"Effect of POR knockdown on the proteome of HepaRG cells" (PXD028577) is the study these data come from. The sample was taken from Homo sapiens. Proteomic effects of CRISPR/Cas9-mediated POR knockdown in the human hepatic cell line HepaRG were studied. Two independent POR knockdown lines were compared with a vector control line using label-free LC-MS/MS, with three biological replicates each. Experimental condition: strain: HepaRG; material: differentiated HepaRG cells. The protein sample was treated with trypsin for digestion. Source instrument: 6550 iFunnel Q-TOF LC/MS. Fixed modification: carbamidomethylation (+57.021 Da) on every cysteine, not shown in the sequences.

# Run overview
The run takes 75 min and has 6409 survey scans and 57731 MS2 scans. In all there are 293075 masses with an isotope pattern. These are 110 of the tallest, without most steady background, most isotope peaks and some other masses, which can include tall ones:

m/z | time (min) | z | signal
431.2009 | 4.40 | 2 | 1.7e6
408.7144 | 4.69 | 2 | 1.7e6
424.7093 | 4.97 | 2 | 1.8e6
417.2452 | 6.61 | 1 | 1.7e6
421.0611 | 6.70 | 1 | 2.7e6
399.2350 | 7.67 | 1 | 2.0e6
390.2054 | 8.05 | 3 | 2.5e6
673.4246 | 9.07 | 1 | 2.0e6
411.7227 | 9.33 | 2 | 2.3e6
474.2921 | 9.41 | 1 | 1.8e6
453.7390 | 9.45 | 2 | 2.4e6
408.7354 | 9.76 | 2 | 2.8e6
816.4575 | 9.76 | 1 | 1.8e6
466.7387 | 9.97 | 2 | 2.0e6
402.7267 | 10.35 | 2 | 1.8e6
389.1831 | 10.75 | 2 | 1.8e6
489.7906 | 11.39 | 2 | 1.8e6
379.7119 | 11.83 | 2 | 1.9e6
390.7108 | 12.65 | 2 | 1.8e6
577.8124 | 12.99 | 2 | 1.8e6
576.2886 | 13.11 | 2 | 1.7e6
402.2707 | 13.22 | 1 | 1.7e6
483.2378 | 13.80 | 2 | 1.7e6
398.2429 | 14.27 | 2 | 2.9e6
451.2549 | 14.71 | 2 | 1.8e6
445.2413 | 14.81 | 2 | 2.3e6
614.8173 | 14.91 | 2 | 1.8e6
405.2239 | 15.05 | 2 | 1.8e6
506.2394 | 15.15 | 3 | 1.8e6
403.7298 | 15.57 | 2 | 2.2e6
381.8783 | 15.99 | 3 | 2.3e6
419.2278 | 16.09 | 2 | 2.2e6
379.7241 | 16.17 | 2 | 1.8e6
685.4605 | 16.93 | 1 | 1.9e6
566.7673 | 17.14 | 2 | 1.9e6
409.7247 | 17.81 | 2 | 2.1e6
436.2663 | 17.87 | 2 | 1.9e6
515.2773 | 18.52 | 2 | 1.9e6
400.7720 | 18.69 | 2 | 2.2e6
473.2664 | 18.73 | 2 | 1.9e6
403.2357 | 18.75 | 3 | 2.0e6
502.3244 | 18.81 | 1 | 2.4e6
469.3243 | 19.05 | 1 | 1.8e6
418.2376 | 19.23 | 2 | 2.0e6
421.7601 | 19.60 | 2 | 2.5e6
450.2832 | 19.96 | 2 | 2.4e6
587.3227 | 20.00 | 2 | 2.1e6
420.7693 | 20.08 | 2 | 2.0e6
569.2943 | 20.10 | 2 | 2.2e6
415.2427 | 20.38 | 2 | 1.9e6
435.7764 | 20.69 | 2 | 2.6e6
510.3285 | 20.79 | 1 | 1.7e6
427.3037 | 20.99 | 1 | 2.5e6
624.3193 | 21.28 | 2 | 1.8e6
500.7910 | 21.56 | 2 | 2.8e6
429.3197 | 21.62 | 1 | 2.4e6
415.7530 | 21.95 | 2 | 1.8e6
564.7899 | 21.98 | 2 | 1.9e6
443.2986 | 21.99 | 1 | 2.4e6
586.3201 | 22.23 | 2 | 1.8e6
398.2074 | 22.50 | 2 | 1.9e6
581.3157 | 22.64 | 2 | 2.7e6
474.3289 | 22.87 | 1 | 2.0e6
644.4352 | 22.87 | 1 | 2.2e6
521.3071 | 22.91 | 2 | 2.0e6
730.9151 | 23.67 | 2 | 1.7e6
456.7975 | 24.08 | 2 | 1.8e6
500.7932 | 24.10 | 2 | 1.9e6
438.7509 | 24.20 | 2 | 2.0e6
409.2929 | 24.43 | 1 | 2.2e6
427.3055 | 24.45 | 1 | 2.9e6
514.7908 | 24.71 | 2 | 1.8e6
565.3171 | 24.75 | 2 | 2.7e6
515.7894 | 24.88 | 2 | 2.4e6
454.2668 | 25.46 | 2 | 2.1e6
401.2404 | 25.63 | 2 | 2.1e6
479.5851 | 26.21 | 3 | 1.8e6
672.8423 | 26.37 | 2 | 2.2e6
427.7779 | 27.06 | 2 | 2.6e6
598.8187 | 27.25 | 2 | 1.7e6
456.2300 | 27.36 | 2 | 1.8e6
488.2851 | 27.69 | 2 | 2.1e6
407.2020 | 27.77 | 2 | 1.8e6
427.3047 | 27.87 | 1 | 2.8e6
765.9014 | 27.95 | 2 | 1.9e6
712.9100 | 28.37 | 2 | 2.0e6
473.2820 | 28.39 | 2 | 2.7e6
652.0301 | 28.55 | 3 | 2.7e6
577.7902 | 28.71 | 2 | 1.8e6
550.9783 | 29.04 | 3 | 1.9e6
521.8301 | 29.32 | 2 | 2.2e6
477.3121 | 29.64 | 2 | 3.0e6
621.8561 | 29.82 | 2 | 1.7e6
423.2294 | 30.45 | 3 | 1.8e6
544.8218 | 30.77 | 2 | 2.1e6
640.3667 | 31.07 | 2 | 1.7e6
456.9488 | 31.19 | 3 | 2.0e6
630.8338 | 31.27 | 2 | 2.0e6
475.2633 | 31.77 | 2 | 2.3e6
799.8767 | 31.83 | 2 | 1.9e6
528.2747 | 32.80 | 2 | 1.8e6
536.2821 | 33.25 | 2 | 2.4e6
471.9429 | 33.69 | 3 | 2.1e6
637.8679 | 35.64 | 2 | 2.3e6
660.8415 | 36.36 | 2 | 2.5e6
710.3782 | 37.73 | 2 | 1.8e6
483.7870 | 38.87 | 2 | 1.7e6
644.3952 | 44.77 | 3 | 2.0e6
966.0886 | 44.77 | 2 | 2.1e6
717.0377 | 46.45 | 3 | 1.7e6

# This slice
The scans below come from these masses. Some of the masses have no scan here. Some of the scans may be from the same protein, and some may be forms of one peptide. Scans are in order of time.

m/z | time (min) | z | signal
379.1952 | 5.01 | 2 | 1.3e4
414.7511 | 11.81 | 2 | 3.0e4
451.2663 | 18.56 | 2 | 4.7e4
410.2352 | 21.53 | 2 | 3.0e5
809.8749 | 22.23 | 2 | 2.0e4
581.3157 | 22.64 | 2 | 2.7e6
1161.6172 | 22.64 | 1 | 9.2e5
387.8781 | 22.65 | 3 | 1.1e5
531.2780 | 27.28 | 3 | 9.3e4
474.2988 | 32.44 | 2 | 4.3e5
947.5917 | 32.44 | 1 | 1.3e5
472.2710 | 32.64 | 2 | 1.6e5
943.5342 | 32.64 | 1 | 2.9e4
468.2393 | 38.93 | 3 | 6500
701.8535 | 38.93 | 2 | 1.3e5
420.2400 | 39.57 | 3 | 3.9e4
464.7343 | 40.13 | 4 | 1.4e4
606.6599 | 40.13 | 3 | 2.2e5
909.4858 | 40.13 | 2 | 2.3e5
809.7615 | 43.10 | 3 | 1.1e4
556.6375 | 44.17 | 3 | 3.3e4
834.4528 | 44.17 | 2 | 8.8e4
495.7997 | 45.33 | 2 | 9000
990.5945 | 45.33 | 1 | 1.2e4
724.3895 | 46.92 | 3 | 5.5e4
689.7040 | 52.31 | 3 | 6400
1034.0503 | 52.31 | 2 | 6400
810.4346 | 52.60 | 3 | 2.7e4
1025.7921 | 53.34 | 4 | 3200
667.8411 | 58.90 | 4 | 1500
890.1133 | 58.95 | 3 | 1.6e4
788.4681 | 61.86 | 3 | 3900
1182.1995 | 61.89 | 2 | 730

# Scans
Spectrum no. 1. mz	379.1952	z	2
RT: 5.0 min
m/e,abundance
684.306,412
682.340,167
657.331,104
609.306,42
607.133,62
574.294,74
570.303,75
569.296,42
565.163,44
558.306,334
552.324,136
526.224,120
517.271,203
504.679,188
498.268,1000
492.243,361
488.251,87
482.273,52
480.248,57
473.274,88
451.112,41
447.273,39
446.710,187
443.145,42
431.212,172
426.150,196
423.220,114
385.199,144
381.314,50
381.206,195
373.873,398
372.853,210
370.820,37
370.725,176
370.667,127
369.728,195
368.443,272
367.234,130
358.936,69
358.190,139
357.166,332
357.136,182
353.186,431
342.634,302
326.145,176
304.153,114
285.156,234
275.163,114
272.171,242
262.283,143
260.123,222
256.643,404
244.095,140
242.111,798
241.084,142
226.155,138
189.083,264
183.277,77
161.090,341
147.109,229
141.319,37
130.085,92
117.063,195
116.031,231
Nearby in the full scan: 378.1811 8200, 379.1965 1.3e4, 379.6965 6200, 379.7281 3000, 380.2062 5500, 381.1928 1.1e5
Fragment annotation: y(2) at 272.171; y(4) at 498.268; y(5) at 569.296; y(5)++ at 285.156; b(2) at 189.083; b(3) at 260.123; y(4)-H2O at 480.248; b(3)-H2O at 242.111; a(2) at 161.090
Rank 1: TSAPEPR
Confidence: 60%
Source protein: Serine/threonine-protein phosphatase 4 regulatory subunit 2 (PPP4R2, Q9NY27), if the peptide is right

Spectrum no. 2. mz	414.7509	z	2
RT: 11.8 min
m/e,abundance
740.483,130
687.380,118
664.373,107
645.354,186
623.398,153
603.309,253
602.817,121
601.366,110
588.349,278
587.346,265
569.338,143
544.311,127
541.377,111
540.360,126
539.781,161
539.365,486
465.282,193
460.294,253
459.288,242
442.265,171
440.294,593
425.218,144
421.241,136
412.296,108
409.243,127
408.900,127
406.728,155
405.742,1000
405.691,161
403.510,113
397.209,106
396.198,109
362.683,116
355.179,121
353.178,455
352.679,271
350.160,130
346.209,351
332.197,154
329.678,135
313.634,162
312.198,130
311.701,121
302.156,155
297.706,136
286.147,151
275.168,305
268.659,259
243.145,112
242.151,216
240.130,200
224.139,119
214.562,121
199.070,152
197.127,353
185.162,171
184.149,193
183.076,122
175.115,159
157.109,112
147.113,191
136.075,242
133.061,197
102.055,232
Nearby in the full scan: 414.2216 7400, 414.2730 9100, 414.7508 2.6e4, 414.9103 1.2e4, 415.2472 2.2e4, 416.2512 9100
Fragment annotation: y(1) at 147.113; y(2) at 275.168; y(3) at 346.209; y(4) at 459.288; y(5) at 587.346; b(2) at 242.151; y(4)-NH3 at 442.265; b(2)-H2O at 224.139; b(3)-NH3 at 353.178; b(4)-H2O at 465.282; b(6)-H2O at 664.373; parent-H2O++ at 405.742
Rank 1: QIQLAQK
Confidence: 98%
Source protein: Hepatocyte growth factor-regulated tyrosine kinase substrate (HGS, O14964)

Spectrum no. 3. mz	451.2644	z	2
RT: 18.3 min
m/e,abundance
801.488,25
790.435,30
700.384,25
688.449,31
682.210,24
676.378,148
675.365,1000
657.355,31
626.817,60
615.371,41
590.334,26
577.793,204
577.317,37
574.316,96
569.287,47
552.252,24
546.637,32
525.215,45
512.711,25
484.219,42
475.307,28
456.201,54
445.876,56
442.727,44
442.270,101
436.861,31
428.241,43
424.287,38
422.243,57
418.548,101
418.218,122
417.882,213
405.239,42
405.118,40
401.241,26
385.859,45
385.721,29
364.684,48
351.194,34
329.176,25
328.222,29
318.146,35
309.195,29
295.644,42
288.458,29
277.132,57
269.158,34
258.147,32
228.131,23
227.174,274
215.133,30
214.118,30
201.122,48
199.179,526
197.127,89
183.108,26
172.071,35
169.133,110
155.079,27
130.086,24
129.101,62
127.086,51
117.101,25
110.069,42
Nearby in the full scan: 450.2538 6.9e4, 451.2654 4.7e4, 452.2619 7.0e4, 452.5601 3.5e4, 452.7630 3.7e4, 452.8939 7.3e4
Fragment annotation: no assignments
Rank 1: no confident match

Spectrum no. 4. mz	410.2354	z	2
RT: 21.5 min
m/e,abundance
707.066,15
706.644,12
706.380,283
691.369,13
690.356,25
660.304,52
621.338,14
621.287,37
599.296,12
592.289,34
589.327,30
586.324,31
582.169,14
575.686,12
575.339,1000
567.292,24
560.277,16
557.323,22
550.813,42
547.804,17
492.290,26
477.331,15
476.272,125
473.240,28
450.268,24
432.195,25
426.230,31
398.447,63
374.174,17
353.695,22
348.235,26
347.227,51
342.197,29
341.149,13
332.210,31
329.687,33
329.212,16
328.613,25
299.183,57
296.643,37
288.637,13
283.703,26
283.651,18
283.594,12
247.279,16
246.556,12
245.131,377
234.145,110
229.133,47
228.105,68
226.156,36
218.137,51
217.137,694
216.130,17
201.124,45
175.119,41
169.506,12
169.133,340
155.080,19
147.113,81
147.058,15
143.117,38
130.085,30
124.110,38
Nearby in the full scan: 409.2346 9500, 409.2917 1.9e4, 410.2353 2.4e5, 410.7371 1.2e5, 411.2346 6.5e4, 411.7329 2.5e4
Fragment annotation: y(1) at 147.113; y(2) at 234.145; y(3) at 347.227; y(4) at 476.272; y(5) at 575.339; y(6) at 706.380; y(6)++ at 353.695; b(2) at 245.131; b(4) at 473.240; b(5) at 586.324; y(1)-NH3 at 130.085; y(3)-H2O at 329.212; y(5)-H2O at 557.323; a(2) at 217.137; int(LS) at 201.124
Rank 1: LMVELSK
Confidence: 99%
Source protein: T-complex protein 1 subunit epsilon (CCT5, P48643)

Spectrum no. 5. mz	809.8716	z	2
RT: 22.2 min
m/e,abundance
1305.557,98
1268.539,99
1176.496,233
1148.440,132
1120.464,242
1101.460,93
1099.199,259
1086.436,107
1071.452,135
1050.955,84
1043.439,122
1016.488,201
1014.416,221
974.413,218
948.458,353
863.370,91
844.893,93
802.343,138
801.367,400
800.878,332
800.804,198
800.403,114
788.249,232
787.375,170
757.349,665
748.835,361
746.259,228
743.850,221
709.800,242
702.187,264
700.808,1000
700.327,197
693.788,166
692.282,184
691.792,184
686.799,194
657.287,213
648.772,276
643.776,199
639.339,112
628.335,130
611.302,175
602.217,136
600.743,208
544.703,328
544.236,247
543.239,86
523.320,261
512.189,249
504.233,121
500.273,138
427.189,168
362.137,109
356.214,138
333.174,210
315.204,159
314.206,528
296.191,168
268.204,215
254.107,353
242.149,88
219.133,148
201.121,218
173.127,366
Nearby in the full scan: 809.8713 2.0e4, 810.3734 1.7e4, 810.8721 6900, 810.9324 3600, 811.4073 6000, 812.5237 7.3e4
Fragment annotation: y(2) at 219.133; y(3) at 333.174; y(10) at 1176.496; y(11) at 1305.557; y(12)++ at 709.800; b(2) at 201.121; b(3) at 314.206; b(5) at 500.273; b(6) at 628.335; b(11)++ at 643.776; b(12)++ at 700.808; b(13)++ at 757.349; y(9)-H2O at 1101.460; b(3)-H2O at 296.191; b(6)-NH3 at 611.302; b(11)-H2O at 1268.539; b(12)-H2O++ at 691.792; b(12)-NH3++ at 692.282; b(13)-NH3++ at 748.835; a(2) at 173.127; parent-H2O++ at 800.878; parent-NH3++ at 801.367
Rank 1: SLLEGQEDHYNNLS
Confidence: 99%
Source protein: Keratin, type I cytoskeletal 19 (KRT19, P08727) (or a close relative)

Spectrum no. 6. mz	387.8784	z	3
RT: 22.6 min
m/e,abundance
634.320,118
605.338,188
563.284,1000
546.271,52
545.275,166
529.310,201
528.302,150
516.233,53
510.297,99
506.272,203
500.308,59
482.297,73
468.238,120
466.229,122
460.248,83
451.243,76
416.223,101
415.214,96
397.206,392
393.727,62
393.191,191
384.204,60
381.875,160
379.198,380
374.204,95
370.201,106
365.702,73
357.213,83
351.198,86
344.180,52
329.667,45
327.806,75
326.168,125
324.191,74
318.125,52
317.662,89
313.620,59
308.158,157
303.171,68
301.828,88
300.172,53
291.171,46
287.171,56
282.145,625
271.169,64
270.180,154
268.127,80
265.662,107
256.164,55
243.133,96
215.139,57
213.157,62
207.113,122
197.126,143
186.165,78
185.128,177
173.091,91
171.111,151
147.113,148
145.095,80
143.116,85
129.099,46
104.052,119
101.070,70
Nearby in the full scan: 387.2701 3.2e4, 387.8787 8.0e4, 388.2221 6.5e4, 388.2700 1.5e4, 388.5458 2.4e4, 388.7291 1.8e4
Fragment annotation: y(1) at 147.113; y(3) at 379.198; y(4) at 466.229; y(5) at 563.284; y(5)++ at 282.145; y(6) at 634.320; y(6)++ at 317.662; y(7)++ at 374.204; y(9)++ at 460.248; b(2) at 243.133; b(3) at 344.180; b(4) at 415.214; b(5) at 528.302; y(5)-H2O at 545.275; y(9)-H2O++ at 451.243; b(3)-H2O at 326.168; b(4)-H2O at 397.206; b(5)-H2O at 510.297; a(2) at 215.139; a(5) at 500.308; parent-H2O+++ at 381.875; int(TA-CO) at 145.095; int(TA) at 173.091; int(AL) at 185.128; int(ALA) at 256.164; int(TALA) at 357.213; M immonium at 104.052
Rank 1: EITALAPSTMK
Confidence: 99%
Source protein: Actin, cytoplasmic 2 (ACTG1, P63261) (or a close relative)

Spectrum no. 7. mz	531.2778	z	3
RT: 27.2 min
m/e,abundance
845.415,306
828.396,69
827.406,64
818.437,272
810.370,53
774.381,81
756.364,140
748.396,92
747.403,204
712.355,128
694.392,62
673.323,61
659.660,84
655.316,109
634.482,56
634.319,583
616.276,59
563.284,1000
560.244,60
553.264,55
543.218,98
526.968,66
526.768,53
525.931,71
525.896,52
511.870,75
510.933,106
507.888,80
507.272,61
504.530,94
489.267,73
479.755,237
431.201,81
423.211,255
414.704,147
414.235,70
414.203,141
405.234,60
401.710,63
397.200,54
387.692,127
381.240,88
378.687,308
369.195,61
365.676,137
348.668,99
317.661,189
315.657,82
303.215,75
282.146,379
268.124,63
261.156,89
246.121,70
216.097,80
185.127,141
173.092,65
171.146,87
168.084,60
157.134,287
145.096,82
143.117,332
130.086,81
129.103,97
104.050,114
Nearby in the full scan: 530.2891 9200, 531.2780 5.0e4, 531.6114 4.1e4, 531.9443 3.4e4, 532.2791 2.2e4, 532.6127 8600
Against scan 6, this peptide measures about 430.20 Da heavier. Shared peaks include scan 6's y(5), y(5)++, y(6) and y(6)++. Shifted by that mass: that scan's b(2) to 673.323 (b(5) here), b(3) to 774.381 (b(6) here), b(4) to 845.415 (b(7) here).
Fragment annotation: y(5) at 563.284; y(5)++ at 282.146; y(6) at 634.319; y(6)++ at 317.661; y(7) at 747.403; y(8) at 818.437; b(3) at 431.201; b(4) at 560.244; b(5) at 673.323; b(6) at 774.381; b(6)++ at 387.692; b(7) at 845.415; b(7)++ at 423.211; b(8)++ at 479.755; y(1)-H2O at 129.103; y(1)-NH3 at 130.086; b(4)-NH3 at 543.218; b(5)-H2O at 655.316; b(6)-H2O at 756.364; b(6)-H2O++ at 378.687; b(7)-H2O at 827.406; b(7)-NH3 at 828.396; b(7)-H2O++ at 414.203; b(7)-NH3++ at 414.704; int(TA-CO) at 145.096; int(AL-CO) at 157.134; int(TA) at 173.092; int(AL) at 185.127; M immonium at 104.050
Rank 1: (carb)-MQKEITALAPSTMK
Confidence: 65%
Source protein: Actin, cytoplasmic 2 (ACTG1, P63261) (or a close relative), if the peptide is right

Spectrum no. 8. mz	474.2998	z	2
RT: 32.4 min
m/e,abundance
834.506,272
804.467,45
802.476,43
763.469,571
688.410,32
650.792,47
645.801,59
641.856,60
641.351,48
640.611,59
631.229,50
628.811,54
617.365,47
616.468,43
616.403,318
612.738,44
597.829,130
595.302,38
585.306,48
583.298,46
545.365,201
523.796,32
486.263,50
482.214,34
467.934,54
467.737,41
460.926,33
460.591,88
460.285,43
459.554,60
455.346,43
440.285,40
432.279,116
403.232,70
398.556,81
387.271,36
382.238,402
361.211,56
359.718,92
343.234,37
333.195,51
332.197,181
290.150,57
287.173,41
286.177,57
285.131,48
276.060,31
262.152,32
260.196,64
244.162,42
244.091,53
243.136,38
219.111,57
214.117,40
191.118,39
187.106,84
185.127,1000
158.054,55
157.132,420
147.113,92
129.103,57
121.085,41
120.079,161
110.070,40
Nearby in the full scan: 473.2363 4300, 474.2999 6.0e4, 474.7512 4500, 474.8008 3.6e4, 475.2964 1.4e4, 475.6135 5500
Fragment annotation: y(1) at 147.113; y(2) at 260.196; y(4) at 432.279; y(5) at 545.365; y(6) at 616.403; y(7) at 763.469; y(7)++ at 382.238; y(8) at 834.506; b(2) at 185.127; b(3) at 332.197; b(4) at 403.232; b(6) at 617.365; y(1)-H2O at 129.103; a(2) at 157.132; int(AF-CO) at 191.118; int(AF) at 219.111; int(AIT) at 286.177; int(AFA) at 290.150; F immonium at 120.079
Rank 1: IAFAITAIK
Confidence: 99%
Source protein: Small ribosomal subunit protein uS13 (RPS18, P62269)

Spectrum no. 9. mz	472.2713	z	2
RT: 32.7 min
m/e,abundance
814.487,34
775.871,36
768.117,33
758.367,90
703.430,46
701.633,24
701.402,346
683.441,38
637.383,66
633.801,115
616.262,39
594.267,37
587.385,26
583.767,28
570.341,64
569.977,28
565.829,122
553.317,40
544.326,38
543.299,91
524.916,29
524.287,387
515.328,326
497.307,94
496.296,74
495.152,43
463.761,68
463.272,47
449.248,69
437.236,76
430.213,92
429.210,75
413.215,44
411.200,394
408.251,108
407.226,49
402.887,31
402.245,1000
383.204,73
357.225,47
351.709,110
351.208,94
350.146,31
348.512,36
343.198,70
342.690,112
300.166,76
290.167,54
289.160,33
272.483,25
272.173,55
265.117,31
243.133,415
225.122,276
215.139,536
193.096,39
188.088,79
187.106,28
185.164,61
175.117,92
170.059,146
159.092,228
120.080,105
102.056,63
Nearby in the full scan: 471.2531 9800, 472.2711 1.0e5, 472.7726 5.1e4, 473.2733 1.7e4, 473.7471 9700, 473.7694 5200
Fragment annotation: y(1) at 175.117; y(2) at 289.160; y(3) at 402.245; y(4) at 515.328; y(5) at 701.402; y(5)++ at 351.208; y(6) at 814.487; b(2) at 243.133; b(3) at 429.210; y(5)-NH3++ at 342.690; b(2)-H2O at 225.122; b(3)-H2O at 411.200; b(4)-H2O at 524.287; a(1) at 102.056; a(2) at 215.139; parent-H2O++ at 463.272; parent-NH3++ at 463.761; int(LW-CO) at 272.173; int(LW) at 300.166; W immonium at 159.092
Rank 1: ELWILNR
Confidence: 99%
Source protein: Aminopeptidase N (ANPEP, P15144)

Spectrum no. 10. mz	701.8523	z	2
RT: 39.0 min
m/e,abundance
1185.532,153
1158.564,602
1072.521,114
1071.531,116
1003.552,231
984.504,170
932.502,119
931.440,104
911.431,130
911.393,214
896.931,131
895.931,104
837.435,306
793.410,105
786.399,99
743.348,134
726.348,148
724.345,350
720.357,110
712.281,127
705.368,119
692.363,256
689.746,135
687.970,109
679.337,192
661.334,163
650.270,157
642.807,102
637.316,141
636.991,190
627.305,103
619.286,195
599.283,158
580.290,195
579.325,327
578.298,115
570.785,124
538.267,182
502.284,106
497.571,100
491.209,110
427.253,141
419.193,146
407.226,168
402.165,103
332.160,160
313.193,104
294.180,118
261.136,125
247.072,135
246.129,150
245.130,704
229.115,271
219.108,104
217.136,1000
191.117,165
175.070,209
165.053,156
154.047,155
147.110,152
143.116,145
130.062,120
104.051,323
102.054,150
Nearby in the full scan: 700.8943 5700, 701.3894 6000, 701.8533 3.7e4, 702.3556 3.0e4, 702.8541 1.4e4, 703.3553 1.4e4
Fragment annotation: y(1) at 147.110; y(2) at 294.180; y(5) at 637.316; y(6) at 724.345; y(7) at 837.435; y(8) at 984.504; y(9) at 1071.531; y(10) at 1158.564; b(2) at 245.130; b(3) at 332.160; b(4) at 419.193; b(6) at 679.337; y(10)-H2O++ at 570.785; b(6)-H2O at 661.334; a(2) at 217.136; int(SS) at 175.070; int(EDVF) at 491.209; E immonium at 102.054; M immonium at 104.051
Rank 1: MLSSFLSEDVFK
Confidence: 99%
Source protein: Aminopeptidase N (ANPEP, P15144)

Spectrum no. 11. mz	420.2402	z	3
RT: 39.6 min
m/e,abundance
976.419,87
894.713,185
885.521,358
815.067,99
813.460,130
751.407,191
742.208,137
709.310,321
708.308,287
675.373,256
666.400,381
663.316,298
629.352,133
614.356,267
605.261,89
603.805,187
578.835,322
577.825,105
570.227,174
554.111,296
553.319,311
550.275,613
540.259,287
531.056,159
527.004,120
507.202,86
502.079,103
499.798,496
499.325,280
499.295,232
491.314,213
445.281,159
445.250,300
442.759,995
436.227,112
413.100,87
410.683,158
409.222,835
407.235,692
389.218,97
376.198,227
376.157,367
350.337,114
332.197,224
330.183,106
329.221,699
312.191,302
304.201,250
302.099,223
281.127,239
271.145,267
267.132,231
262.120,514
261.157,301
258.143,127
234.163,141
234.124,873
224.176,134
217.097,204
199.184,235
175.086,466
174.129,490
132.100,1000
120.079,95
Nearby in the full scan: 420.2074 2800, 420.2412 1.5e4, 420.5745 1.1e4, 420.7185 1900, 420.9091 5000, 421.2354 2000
Fragment annotation: y(4) at 553.319; y(5) at 666.400; y(6) at 813.460; y(6)++ at 407.235; y(7)++ at 442.759; y(8)++ at 499.295; b(2) at 262.120; a(2) at 234.124; int(FLA) at 332.197; int(FIQ) at 389.218; int(LAFI) at 445.281; F immonium at 120.079
Rank 1: NFLAFIQHLR
Confidence: 99%
Source protein: Microsomal triglyceride transfer protein large subunit (MTTP, P55157)

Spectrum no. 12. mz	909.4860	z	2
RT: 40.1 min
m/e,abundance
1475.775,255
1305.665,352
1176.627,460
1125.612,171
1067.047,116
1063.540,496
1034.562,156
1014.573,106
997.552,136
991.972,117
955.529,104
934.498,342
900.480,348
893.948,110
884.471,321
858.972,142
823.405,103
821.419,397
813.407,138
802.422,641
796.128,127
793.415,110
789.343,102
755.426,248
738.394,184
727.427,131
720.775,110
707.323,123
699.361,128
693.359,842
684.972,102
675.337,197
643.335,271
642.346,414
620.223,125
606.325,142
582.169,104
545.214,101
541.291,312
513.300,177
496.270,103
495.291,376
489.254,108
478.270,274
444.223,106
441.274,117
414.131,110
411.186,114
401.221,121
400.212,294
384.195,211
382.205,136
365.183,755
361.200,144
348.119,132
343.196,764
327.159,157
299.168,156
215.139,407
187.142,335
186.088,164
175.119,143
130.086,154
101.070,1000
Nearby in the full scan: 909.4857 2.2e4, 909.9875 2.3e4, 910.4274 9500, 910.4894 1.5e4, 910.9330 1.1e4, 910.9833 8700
Fragment annotation: y(3) at 365.183; y(4) at 478.270; y(5) at 606.325; y(6) at 693.359; y(7) at 821.419; y(8) at 934.498; y(9) at 1063.540; y(10) at 1176.627; y(11) at 1305.665; y(13) at 1475.775; y(13)++ at 738.394; y(14)++ at 802.422; y(15)++ at 858.972; b(2) at 215.139; b(3) at 343.196; b(4) at 400.212; b(5) at 513.300; b(6) at 642.346; b(7) at 755.426; b(8) at 884.471; b(9) at 997.552; b(10) at 1125.612; y(1)-NH3 at 130.086; y(6)-H2O at 675.337; y(14)-H2O++ at 793.415; b(4)-H2O at 382.205; b(5)-H2O at 495.291; b(5)-NH3 at 496.270; a(2) at 187.142; parent-H2O++ at 900.480; int(QG) at 186.088; int(LQG) at 299.168; Q immonium at 101.070
Rank 1: TLQGLEIELQSQLSMK
Confidence: 85%
Other contenders: TIQGLEIELQSQLSMK [10%]
The sequence fits with Ile and with Leu.
Source protein: Keratin, type I cytoskeletal 19 (KRT19, P08727) (or a close relative)

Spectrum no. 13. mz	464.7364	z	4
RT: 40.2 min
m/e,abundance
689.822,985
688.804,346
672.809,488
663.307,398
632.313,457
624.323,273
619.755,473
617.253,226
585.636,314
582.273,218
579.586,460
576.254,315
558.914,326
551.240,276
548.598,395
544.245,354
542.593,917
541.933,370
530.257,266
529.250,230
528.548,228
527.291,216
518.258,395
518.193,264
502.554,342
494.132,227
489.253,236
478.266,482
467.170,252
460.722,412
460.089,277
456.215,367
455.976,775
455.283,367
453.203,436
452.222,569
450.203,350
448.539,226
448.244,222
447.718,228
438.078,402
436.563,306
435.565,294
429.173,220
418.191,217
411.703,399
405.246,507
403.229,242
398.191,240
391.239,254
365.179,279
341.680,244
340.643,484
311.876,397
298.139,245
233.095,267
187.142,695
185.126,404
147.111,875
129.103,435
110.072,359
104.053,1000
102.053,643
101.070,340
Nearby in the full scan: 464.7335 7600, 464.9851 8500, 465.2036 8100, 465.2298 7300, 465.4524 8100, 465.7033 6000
Fragment annotation: no assignments
Rank 1: no confident match

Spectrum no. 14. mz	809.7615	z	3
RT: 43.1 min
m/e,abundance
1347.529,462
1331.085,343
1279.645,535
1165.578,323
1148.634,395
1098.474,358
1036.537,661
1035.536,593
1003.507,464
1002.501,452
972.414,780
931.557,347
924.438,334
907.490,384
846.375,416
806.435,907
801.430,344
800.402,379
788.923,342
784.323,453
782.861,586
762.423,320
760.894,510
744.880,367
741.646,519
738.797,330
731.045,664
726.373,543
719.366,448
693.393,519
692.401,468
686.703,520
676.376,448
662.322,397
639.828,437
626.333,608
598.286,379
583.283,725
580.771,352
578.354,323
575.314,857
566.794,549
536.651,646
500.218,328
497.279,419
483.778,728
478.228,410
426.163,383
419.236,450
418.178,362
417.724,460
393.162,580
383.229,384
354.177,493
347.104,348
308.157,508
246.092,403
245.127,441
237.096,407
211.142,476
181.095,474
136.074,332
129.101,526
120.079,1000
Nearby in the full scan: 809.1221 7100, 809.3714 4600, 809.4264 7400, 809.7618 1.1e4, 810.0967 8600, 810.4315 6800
Fragment annotation: y(6) at 692.401; y(7) at 806.435; y(8) at 907.490; y(9) at 1035.536; y(10) at 1148.634; b(8) at 1002.501; b(9) at 1165.578; b(9)++ at 583.283; b(10)++ at 639.828; y(1)-H2O at 129.101; F immonium at 120.079; Y immonium at 136.074; b(8) M+1 at 1003.507; y(9) M+1 at 1036.537
Rank 1: LEAYQHLFYLLQTNPTYLAK as its M+1 isotope
Confidence: 60%
Source protein: Ras GTPase-activating-like protein IQGAP1 (IQGAP1, P46940), if the peptide is right

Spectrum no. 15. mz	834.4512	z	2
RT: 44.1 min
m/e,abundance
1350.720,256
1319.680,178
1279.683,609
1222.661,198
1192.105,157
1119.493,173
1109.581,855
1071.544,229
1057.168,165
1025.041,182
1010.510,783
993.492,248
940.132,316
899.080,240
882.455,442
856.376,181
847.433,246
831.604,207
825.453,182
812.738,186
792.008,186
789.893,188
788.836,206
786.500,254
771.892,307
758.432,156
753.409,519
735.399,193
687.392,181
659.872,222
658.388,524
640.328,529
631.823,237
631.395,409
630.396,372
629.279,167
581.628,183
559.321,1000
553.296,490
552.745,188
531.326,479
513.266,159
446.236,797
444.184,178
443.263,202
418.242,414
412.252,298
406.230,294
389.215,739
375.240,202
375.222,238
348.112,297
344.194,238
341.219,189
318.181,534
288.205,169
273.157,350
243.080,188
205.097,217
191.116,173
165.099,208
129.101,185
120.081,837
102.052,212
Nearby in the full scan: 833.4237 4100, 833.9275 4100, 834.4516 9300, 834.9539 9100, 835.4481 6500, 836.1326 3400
Fragment annotation: y(4) at 406.230; y(5) at 553.296; y(6) at 640.328; y(7) at 753.409; y(8) at 882.455; y(9) at 1010.510; y(10) at 1109.581; y(11) at 1222.661; y(12) at 1279.683; y(13) at 1350.720; b(3) at 318.181; b(4) at 389.215; b(5) at 446.236; b(6) at 559.321; b(7) at 658.388; b(13) at 1319.680; y(1)-H2O at 129.101; y(7)-H2O at 735.399; y(9)-NH3 at 993.492; y(12)-NH3++ at 631.823; a(5) at 418.242; a(6) at 531.326; a(7) at 630.396; parent-H2O++ at 825.453; int(GF) at 205.097; int(LVQ) at 341.219; F immonium at 120.081
Rank 1: LGFAGLVQEISFGTTK
Confidence: 99%
Source protein: T-complex protein 1 subunit epsilon (CCT5, P48643)

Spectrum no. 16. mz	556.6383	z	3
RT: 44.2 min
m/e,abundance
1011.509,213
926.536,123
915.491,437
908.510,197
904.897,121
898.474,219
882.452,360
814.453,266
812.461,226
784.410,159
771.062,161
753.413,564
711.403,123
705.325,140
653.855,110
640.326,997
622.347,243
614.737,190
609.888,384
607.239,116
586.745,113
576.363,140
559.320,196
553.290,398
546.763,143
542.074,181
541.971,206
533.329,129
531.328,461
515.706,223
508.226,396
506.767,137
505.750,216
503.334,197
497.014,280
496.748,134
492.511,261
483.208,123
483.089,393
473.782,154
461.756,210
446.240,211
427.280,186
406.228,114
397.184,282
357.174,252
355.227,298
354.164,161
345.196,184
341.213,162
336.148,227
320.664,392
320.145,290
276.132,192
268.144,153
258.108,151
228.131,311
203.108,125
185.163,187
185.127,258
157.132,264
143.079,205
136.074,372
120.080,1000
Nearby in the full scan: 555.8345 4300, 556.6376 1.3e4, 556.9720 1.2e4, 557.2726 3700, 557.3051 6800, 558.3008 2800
The same neutral mass as scan 15, in a different charge state and at about the same time. Shared peaks include scan 15's b(5), b(6), y(4), y(5), y(6), y(7) and y(8).
Fragment annotation: y(4) at 406.228; y(5) at 553.290; y(6) at 640.326; y(6)++ at 320.664; y(7) at 753.413; y(8) at 882.452; y(9)++ at 505.750; b(5) at 446.240; b(6) at 559.320; b(9) at 915.491; y(5)-H2O++ at 268.144; y(9)-H2O++ at 496.748; b(9)-NH3 at 898.474; a(6) at 531.328; int(GFA) at 276.132; int(VQE) at 357.174; F immonium at 120.080
Rank 1: LGFAGLVQEISFGTTK
Confidence: 90%
Source protein: T-complex protein 1 subunit epsilon (CCT5, P48643)

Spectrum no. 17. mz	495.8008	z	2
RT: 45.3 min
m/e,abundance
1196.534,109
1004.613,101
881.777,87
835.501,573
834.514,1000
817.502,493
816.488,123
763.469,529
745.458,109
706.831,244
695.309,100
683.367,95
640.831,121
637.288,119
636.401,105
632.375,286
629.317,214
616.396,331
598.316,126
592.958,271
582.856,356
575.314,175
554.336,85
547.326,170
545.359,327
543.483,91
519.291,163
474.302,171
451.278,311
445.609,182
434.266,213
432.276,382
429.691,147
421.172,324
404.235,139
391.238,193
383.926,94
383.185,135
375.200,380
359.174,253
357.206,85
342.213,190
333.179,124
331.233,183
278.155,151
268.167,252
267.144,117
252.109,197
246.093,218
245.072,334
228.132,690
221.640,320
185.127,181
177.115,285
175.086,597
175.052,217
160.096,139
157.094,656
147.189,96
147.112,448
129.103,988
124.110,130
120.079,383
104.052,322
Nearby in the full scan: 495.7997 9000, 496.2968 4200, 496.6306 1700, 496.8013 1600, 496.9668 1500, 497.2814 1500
Compared with scan 8, the neutral mass is about 43.00 Da heavier. Recurring here: scan 8's y(1), y(4), y(5), y(6), y(7) and y(8). Moved by the same mass: scan 8's b(2) to 228.132, b(3) to 375.200.
Fragment annotation: y(1) at 147.112; y(3) at 331.233; y(4) at 432.276; y(5) at 545.359; y(6) at 616.396; y(7) at 763.469; y(8) at 834.514; b(1) at 157.094; b(2) at 228.132; b(3) at 375.200; y(7)-H2O at 745.458; y(8)-H2O at 816.488; a(1) at 129.103; F immonium at 120.079
Rank 1: (carb)-IAFAITAIK
Confidence: 90%
Source protein: Small ribosomal subunit protein uS13 (RPS18, P62269)

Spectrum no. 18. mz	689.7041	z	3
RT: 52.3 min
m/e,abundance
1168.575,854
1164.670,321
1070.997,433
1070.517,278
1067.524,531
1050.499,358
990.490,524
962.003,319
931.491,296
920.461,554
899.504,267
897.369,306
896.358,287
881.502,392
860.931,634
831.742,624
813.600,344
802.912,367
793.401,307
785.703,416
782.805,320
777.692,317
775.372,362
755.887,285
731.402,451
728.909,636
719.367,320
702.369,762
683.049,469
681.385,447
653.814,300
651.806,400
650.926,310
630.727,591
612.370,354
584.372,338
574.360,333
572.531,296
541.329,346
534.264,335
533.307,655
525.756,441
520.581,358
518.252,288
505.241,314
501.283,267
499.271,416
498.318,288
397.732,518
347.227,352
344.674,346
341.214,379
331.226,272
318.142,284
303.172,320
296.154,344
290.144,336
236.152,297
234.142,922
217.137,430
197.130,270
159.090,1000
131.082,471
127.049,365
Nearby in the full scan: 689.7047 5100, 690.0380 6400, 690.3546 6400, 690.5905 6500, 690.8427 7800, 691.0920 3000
Fragment annotation: y(2) at 234.142; y(3) at 347.227; y(4) at 533.307; y(7) at 920.461; y(8) at 1067.524; y(8)++ at 534.264; y(9) at 1168.575; b(6) at 541.329; b(7) at 612.370; b(10) at 899.504; y(6)-NH3 at 775.372; y(8)-NH3 at 1050.499; y(8)-NH3++ at 525.756; y(12)-H2O++ at 719.367; b(8)-H2O at 681.385; b(10)-H2O at 881.502; a(7) at 584.372; W immonium at 159.090
Rank 1: IGGSILASLSTFQQMWISK
Confidence: 90%
Source protein: Actin, cytoplasmic 2 (ACTG1, P63261) (or a close relative)

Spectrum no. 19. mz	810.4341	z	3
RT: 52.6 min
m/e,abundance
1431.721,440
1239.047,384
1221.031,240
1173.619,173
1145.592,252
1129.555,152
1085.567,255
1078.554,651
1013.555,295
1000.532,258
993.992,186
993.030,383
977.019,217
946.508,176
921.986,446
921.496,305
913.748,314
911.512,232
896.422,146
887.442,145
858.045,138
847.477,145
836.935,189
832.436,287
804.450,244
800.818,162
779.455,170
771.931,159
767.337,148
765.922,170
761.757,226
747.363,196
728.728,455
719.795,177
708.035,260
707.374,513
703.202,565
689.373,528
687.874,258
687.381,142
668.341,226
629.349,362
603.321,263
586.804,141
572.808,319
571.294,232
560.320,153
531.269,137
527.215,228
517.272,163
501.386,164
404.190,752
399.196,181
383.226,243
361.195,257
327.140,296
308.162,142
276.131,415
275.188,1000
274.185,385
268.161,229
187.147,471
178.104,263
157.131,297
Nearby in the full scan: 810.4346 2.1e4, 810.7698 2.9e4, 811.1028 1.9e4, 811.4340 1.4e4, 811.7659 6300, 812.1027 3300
Fragment annotation: no assignments
Rank 1: not identified

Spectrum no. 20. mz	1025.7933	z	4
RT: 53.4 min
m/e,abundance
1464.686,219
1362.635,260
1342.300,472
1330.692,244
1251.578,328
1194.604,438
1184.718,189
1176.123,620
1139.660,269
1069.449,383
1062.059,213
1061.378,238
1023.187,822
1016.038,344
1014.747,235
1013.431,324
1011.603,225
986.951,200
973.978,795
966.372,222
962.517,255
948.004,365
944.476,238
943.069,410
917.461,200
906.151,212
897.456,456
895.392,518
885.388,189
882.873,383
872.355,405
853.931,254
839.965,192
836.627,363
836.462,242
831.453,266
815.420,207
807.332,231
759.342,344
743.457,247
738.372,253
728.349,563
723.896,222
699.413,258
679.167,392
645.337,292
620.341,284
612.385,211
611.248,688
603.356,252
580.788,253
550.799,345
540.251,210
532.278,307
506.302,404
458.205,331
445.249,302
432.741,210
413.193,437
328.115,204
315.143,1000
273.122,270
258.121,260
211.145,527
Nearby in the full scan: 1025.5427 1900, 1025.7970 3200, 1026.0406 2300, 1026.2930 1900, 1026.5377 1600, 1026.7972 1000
Fragment annotation: y(6) at 612.385; y(7) at 699.413; b(2) at 258.121; y(20)-NH3++ at 1062.059; b(5)-H2O at 540.251
Rank 1: AWQTATTTLNASNLIYPIFVTDVPDDIQPITSLPGVAR as its M+1 isotope
Confidence: 25%
Other contenders: AWQTATTTLNASNLIYPIFVTDVPDDIQ(deam)PITSLPGVAR [15%]
Either deamidation, or the instrument picked a heavier isotope.
Source protein: Delta-aminolevulinic acid dehydratase (ALAD, P13716), if the peptide is right

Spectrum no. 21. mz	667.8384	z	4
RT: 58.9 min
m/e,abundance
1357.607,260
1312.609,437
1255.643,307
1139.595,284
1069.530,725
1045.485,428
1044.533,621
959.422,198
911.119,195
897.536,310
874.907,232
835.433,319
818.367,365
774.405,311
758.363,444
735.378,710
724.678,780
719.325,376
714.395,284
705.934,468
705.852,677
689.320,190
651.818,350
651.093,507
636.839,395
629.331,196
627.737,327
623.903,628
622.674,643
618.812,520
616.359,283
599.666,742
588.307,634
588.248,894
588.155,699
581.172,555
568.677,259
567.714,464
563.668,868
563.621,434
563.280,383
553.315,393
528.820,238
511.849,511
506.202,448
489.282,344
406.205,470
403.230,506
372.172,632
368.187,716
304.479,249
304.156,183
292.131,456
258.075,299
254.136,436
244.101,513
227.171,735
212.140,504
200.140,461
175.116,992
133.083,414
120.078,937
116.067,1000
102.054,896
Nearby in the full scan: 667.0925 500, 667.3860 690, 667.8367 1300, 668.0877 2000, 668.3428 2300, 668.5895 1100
Fragment annotation: y(1) at 175.116; y(2) at 304.156; y(3) at 403.230; y(5) at 588.307; y(6) at 735.378; y(6)++ at 368.187; y(10) at 1139.595; b(9) at 1045.485; a(2) at 200.140; E immonium at 102.054; F immonium at 120.078
Rank 1: NLPQYVSNELLEEAFSVFGQVER
Confidence: 90%
Source protein: Non-POU domain-containing octamer-binding protein (NONO, Q15233)

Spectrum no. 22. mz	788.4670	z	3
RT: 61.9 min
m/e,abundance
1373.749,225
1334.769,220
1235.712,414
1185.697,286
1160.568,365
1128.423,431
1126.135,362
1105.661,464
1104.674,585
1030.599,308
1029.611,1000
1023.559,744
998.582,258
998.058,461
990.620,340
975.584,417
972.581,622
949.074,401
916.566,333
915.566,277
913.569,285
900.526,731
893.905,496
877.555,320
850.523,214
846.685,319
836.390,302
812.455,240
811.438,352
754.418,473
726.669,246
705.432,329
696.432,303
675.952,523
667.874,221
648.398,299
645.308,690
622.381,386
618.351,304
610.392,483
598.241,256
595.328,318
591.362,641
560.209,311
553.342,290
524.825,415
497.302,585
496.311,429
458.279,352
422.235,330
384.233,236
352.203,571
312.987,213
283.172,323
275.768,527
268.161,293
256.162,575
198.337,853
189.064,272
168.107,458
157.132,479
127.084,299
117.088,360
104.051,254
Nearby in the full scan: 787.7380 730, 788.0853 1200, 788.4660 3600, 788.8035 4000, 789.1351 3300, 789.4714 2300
Fragment annotation: y(4) at 422.235; y(5)++ at 268.161; y(6) at 648.398; y(7) at 705.432; y(9) at 915.566; y(9)++ at 458.279; y(10) at 972.581; y(11) at 1029.611; y(15) at 1373.749; y(22)++ at 998.058; b(3) at 256.162; b(10) at 877.555; b(11) at 990.620; b(13) at 1104.674; b(14) at 1235.712; b(15) at 1334.769; a(2) at 157.132; M immonium at 104.051
Rank 1: LAALPVAGALIGGMVGGPIGLLAGFK
Confidence: 99%
Source protein: Syntaxin-17 (STX17, P56962)

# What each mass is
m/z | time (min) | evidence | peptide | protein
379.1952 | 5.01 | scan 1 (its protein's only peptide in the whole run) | TSAPEPR (uncertain) | PPP4R2, if the peptide is right (rests on one peptide)
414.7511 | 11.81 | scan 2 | QIQLAQK | HGS
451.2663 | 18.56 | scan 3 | unassigned | -
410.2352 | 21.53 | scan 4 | LMVELSK | CCT5
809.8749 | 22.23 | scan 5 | SLLEGQEDHYNNLS | KRT19 (or a close relative)
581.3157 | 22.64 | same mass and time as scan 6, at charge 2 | EITALAPSTMK | ACTG1 (or a close relative)
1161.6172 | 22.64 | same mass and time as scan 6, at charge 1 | EITALAPSTMK | ACTG1 (or a close relative)
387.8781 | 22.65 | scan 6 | EITALAPSTMK | ACTG1 (or a close relative)
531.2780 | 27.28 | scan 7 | (carb)-MQKEITALAPSTMK (uncertain) | ACTG1 (or a close relative), if the peptide is right
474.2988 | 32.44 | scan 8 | IAFAITAIK | RPS18
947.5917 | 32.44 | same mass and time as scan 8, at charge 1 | IAFAITAIK | RPS18
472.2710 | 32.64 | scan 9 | ELWILNR | ANPEP
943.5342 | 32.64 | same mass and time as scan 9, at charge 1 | ELWILNR | ANPEP
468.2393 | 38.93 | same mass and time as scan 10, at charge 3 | MLSSFLSEDVFK | ANPEP
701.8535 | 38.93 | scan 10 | MLSSFLSEDVFK | ANPEP
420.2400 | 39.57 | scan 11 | NFLAFIQHLR | MTTP
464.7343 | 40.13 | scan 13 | unassigned | -
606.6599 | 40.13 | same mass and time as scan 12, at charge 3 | TLQGLEIELQSQLSMK | KRT19 (or a close relative)
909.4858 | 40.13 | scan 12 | TLQGLEIELQSQLSMK | KRT19 (or a close relative)
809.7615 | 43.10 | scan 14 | LEAYQHLFYLLQTNPTYLAK as its M+1 isotope (uncertain) | IQGAP1, if the peptide is right
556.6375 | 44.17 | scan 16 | LGFAGLVQEISFGTTK | CCT5
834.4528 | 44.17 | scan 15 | LGFAGLVQEISFGTTK | CCT5
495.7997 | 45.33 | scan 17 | (carb)-IAFAITAIK | RPS18
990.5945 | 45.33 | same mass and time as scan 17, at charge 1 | (carb)-IAFAITAIK | RPS18
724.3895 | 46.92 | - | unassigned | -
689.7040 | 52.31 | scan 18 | IGGSILASLSTFQQMWISK | ACTG1 (or a close relative)
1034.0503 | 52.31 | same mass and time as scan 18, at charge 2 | IGGSILASLSTFQQMWISK | ACTG1 (or a close relative)
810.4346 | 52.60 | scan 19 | unassigned | -
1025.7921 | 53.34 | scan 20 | AWQTATTTLNASNLIYPIFVTDVPDDIQPITSLPGVAR as its M+1 isotope (only a guess) | ALAD, if the peptide is right
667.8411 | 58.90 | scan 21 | NLPQYVSNELLEEAFSVFGQVER | NONO
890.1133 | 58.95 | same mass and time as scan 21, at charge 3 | NLPQYVSNELLEEAFSVFGQVER | NONO
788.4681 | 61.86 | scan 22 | LAALPVAGALIGGMVGGPIGLLAGFK | STX17
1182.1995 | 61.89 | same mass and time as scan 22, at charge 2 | LAALPVAGALIGGMVGGPIGLLAGFK | STX17

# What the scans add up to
- Scans 4, 15 and 16: 2 peptides of T-complex protein 1 subunit epsilon (CCT5, P48643). These scans cover residues 90-96 and 353-368 of its 541 residues.
- Scans 5 and 12: 2 peptides of Keratin, type I cytoskeletal 19 (KRT19, P08727). These scans cover residues 302-317 and 382-395 of its 400 residues. 1 of the peptides could also come from a close relative.
- Scans 6 and 18: 2 peptides of Actin, cytoplasmic 2 (ACTG1, P63261). These scans cover residues 316-326 and 341-359 of its 375 residues. Each could also come from a close relative. Scan 7 may belong here too.
- Scans 9 and 10: 2 peptides of Aminopeptidase N (ANPEP, P15144). These scans cover residues 486-497 and 837-843 of its 967 residues.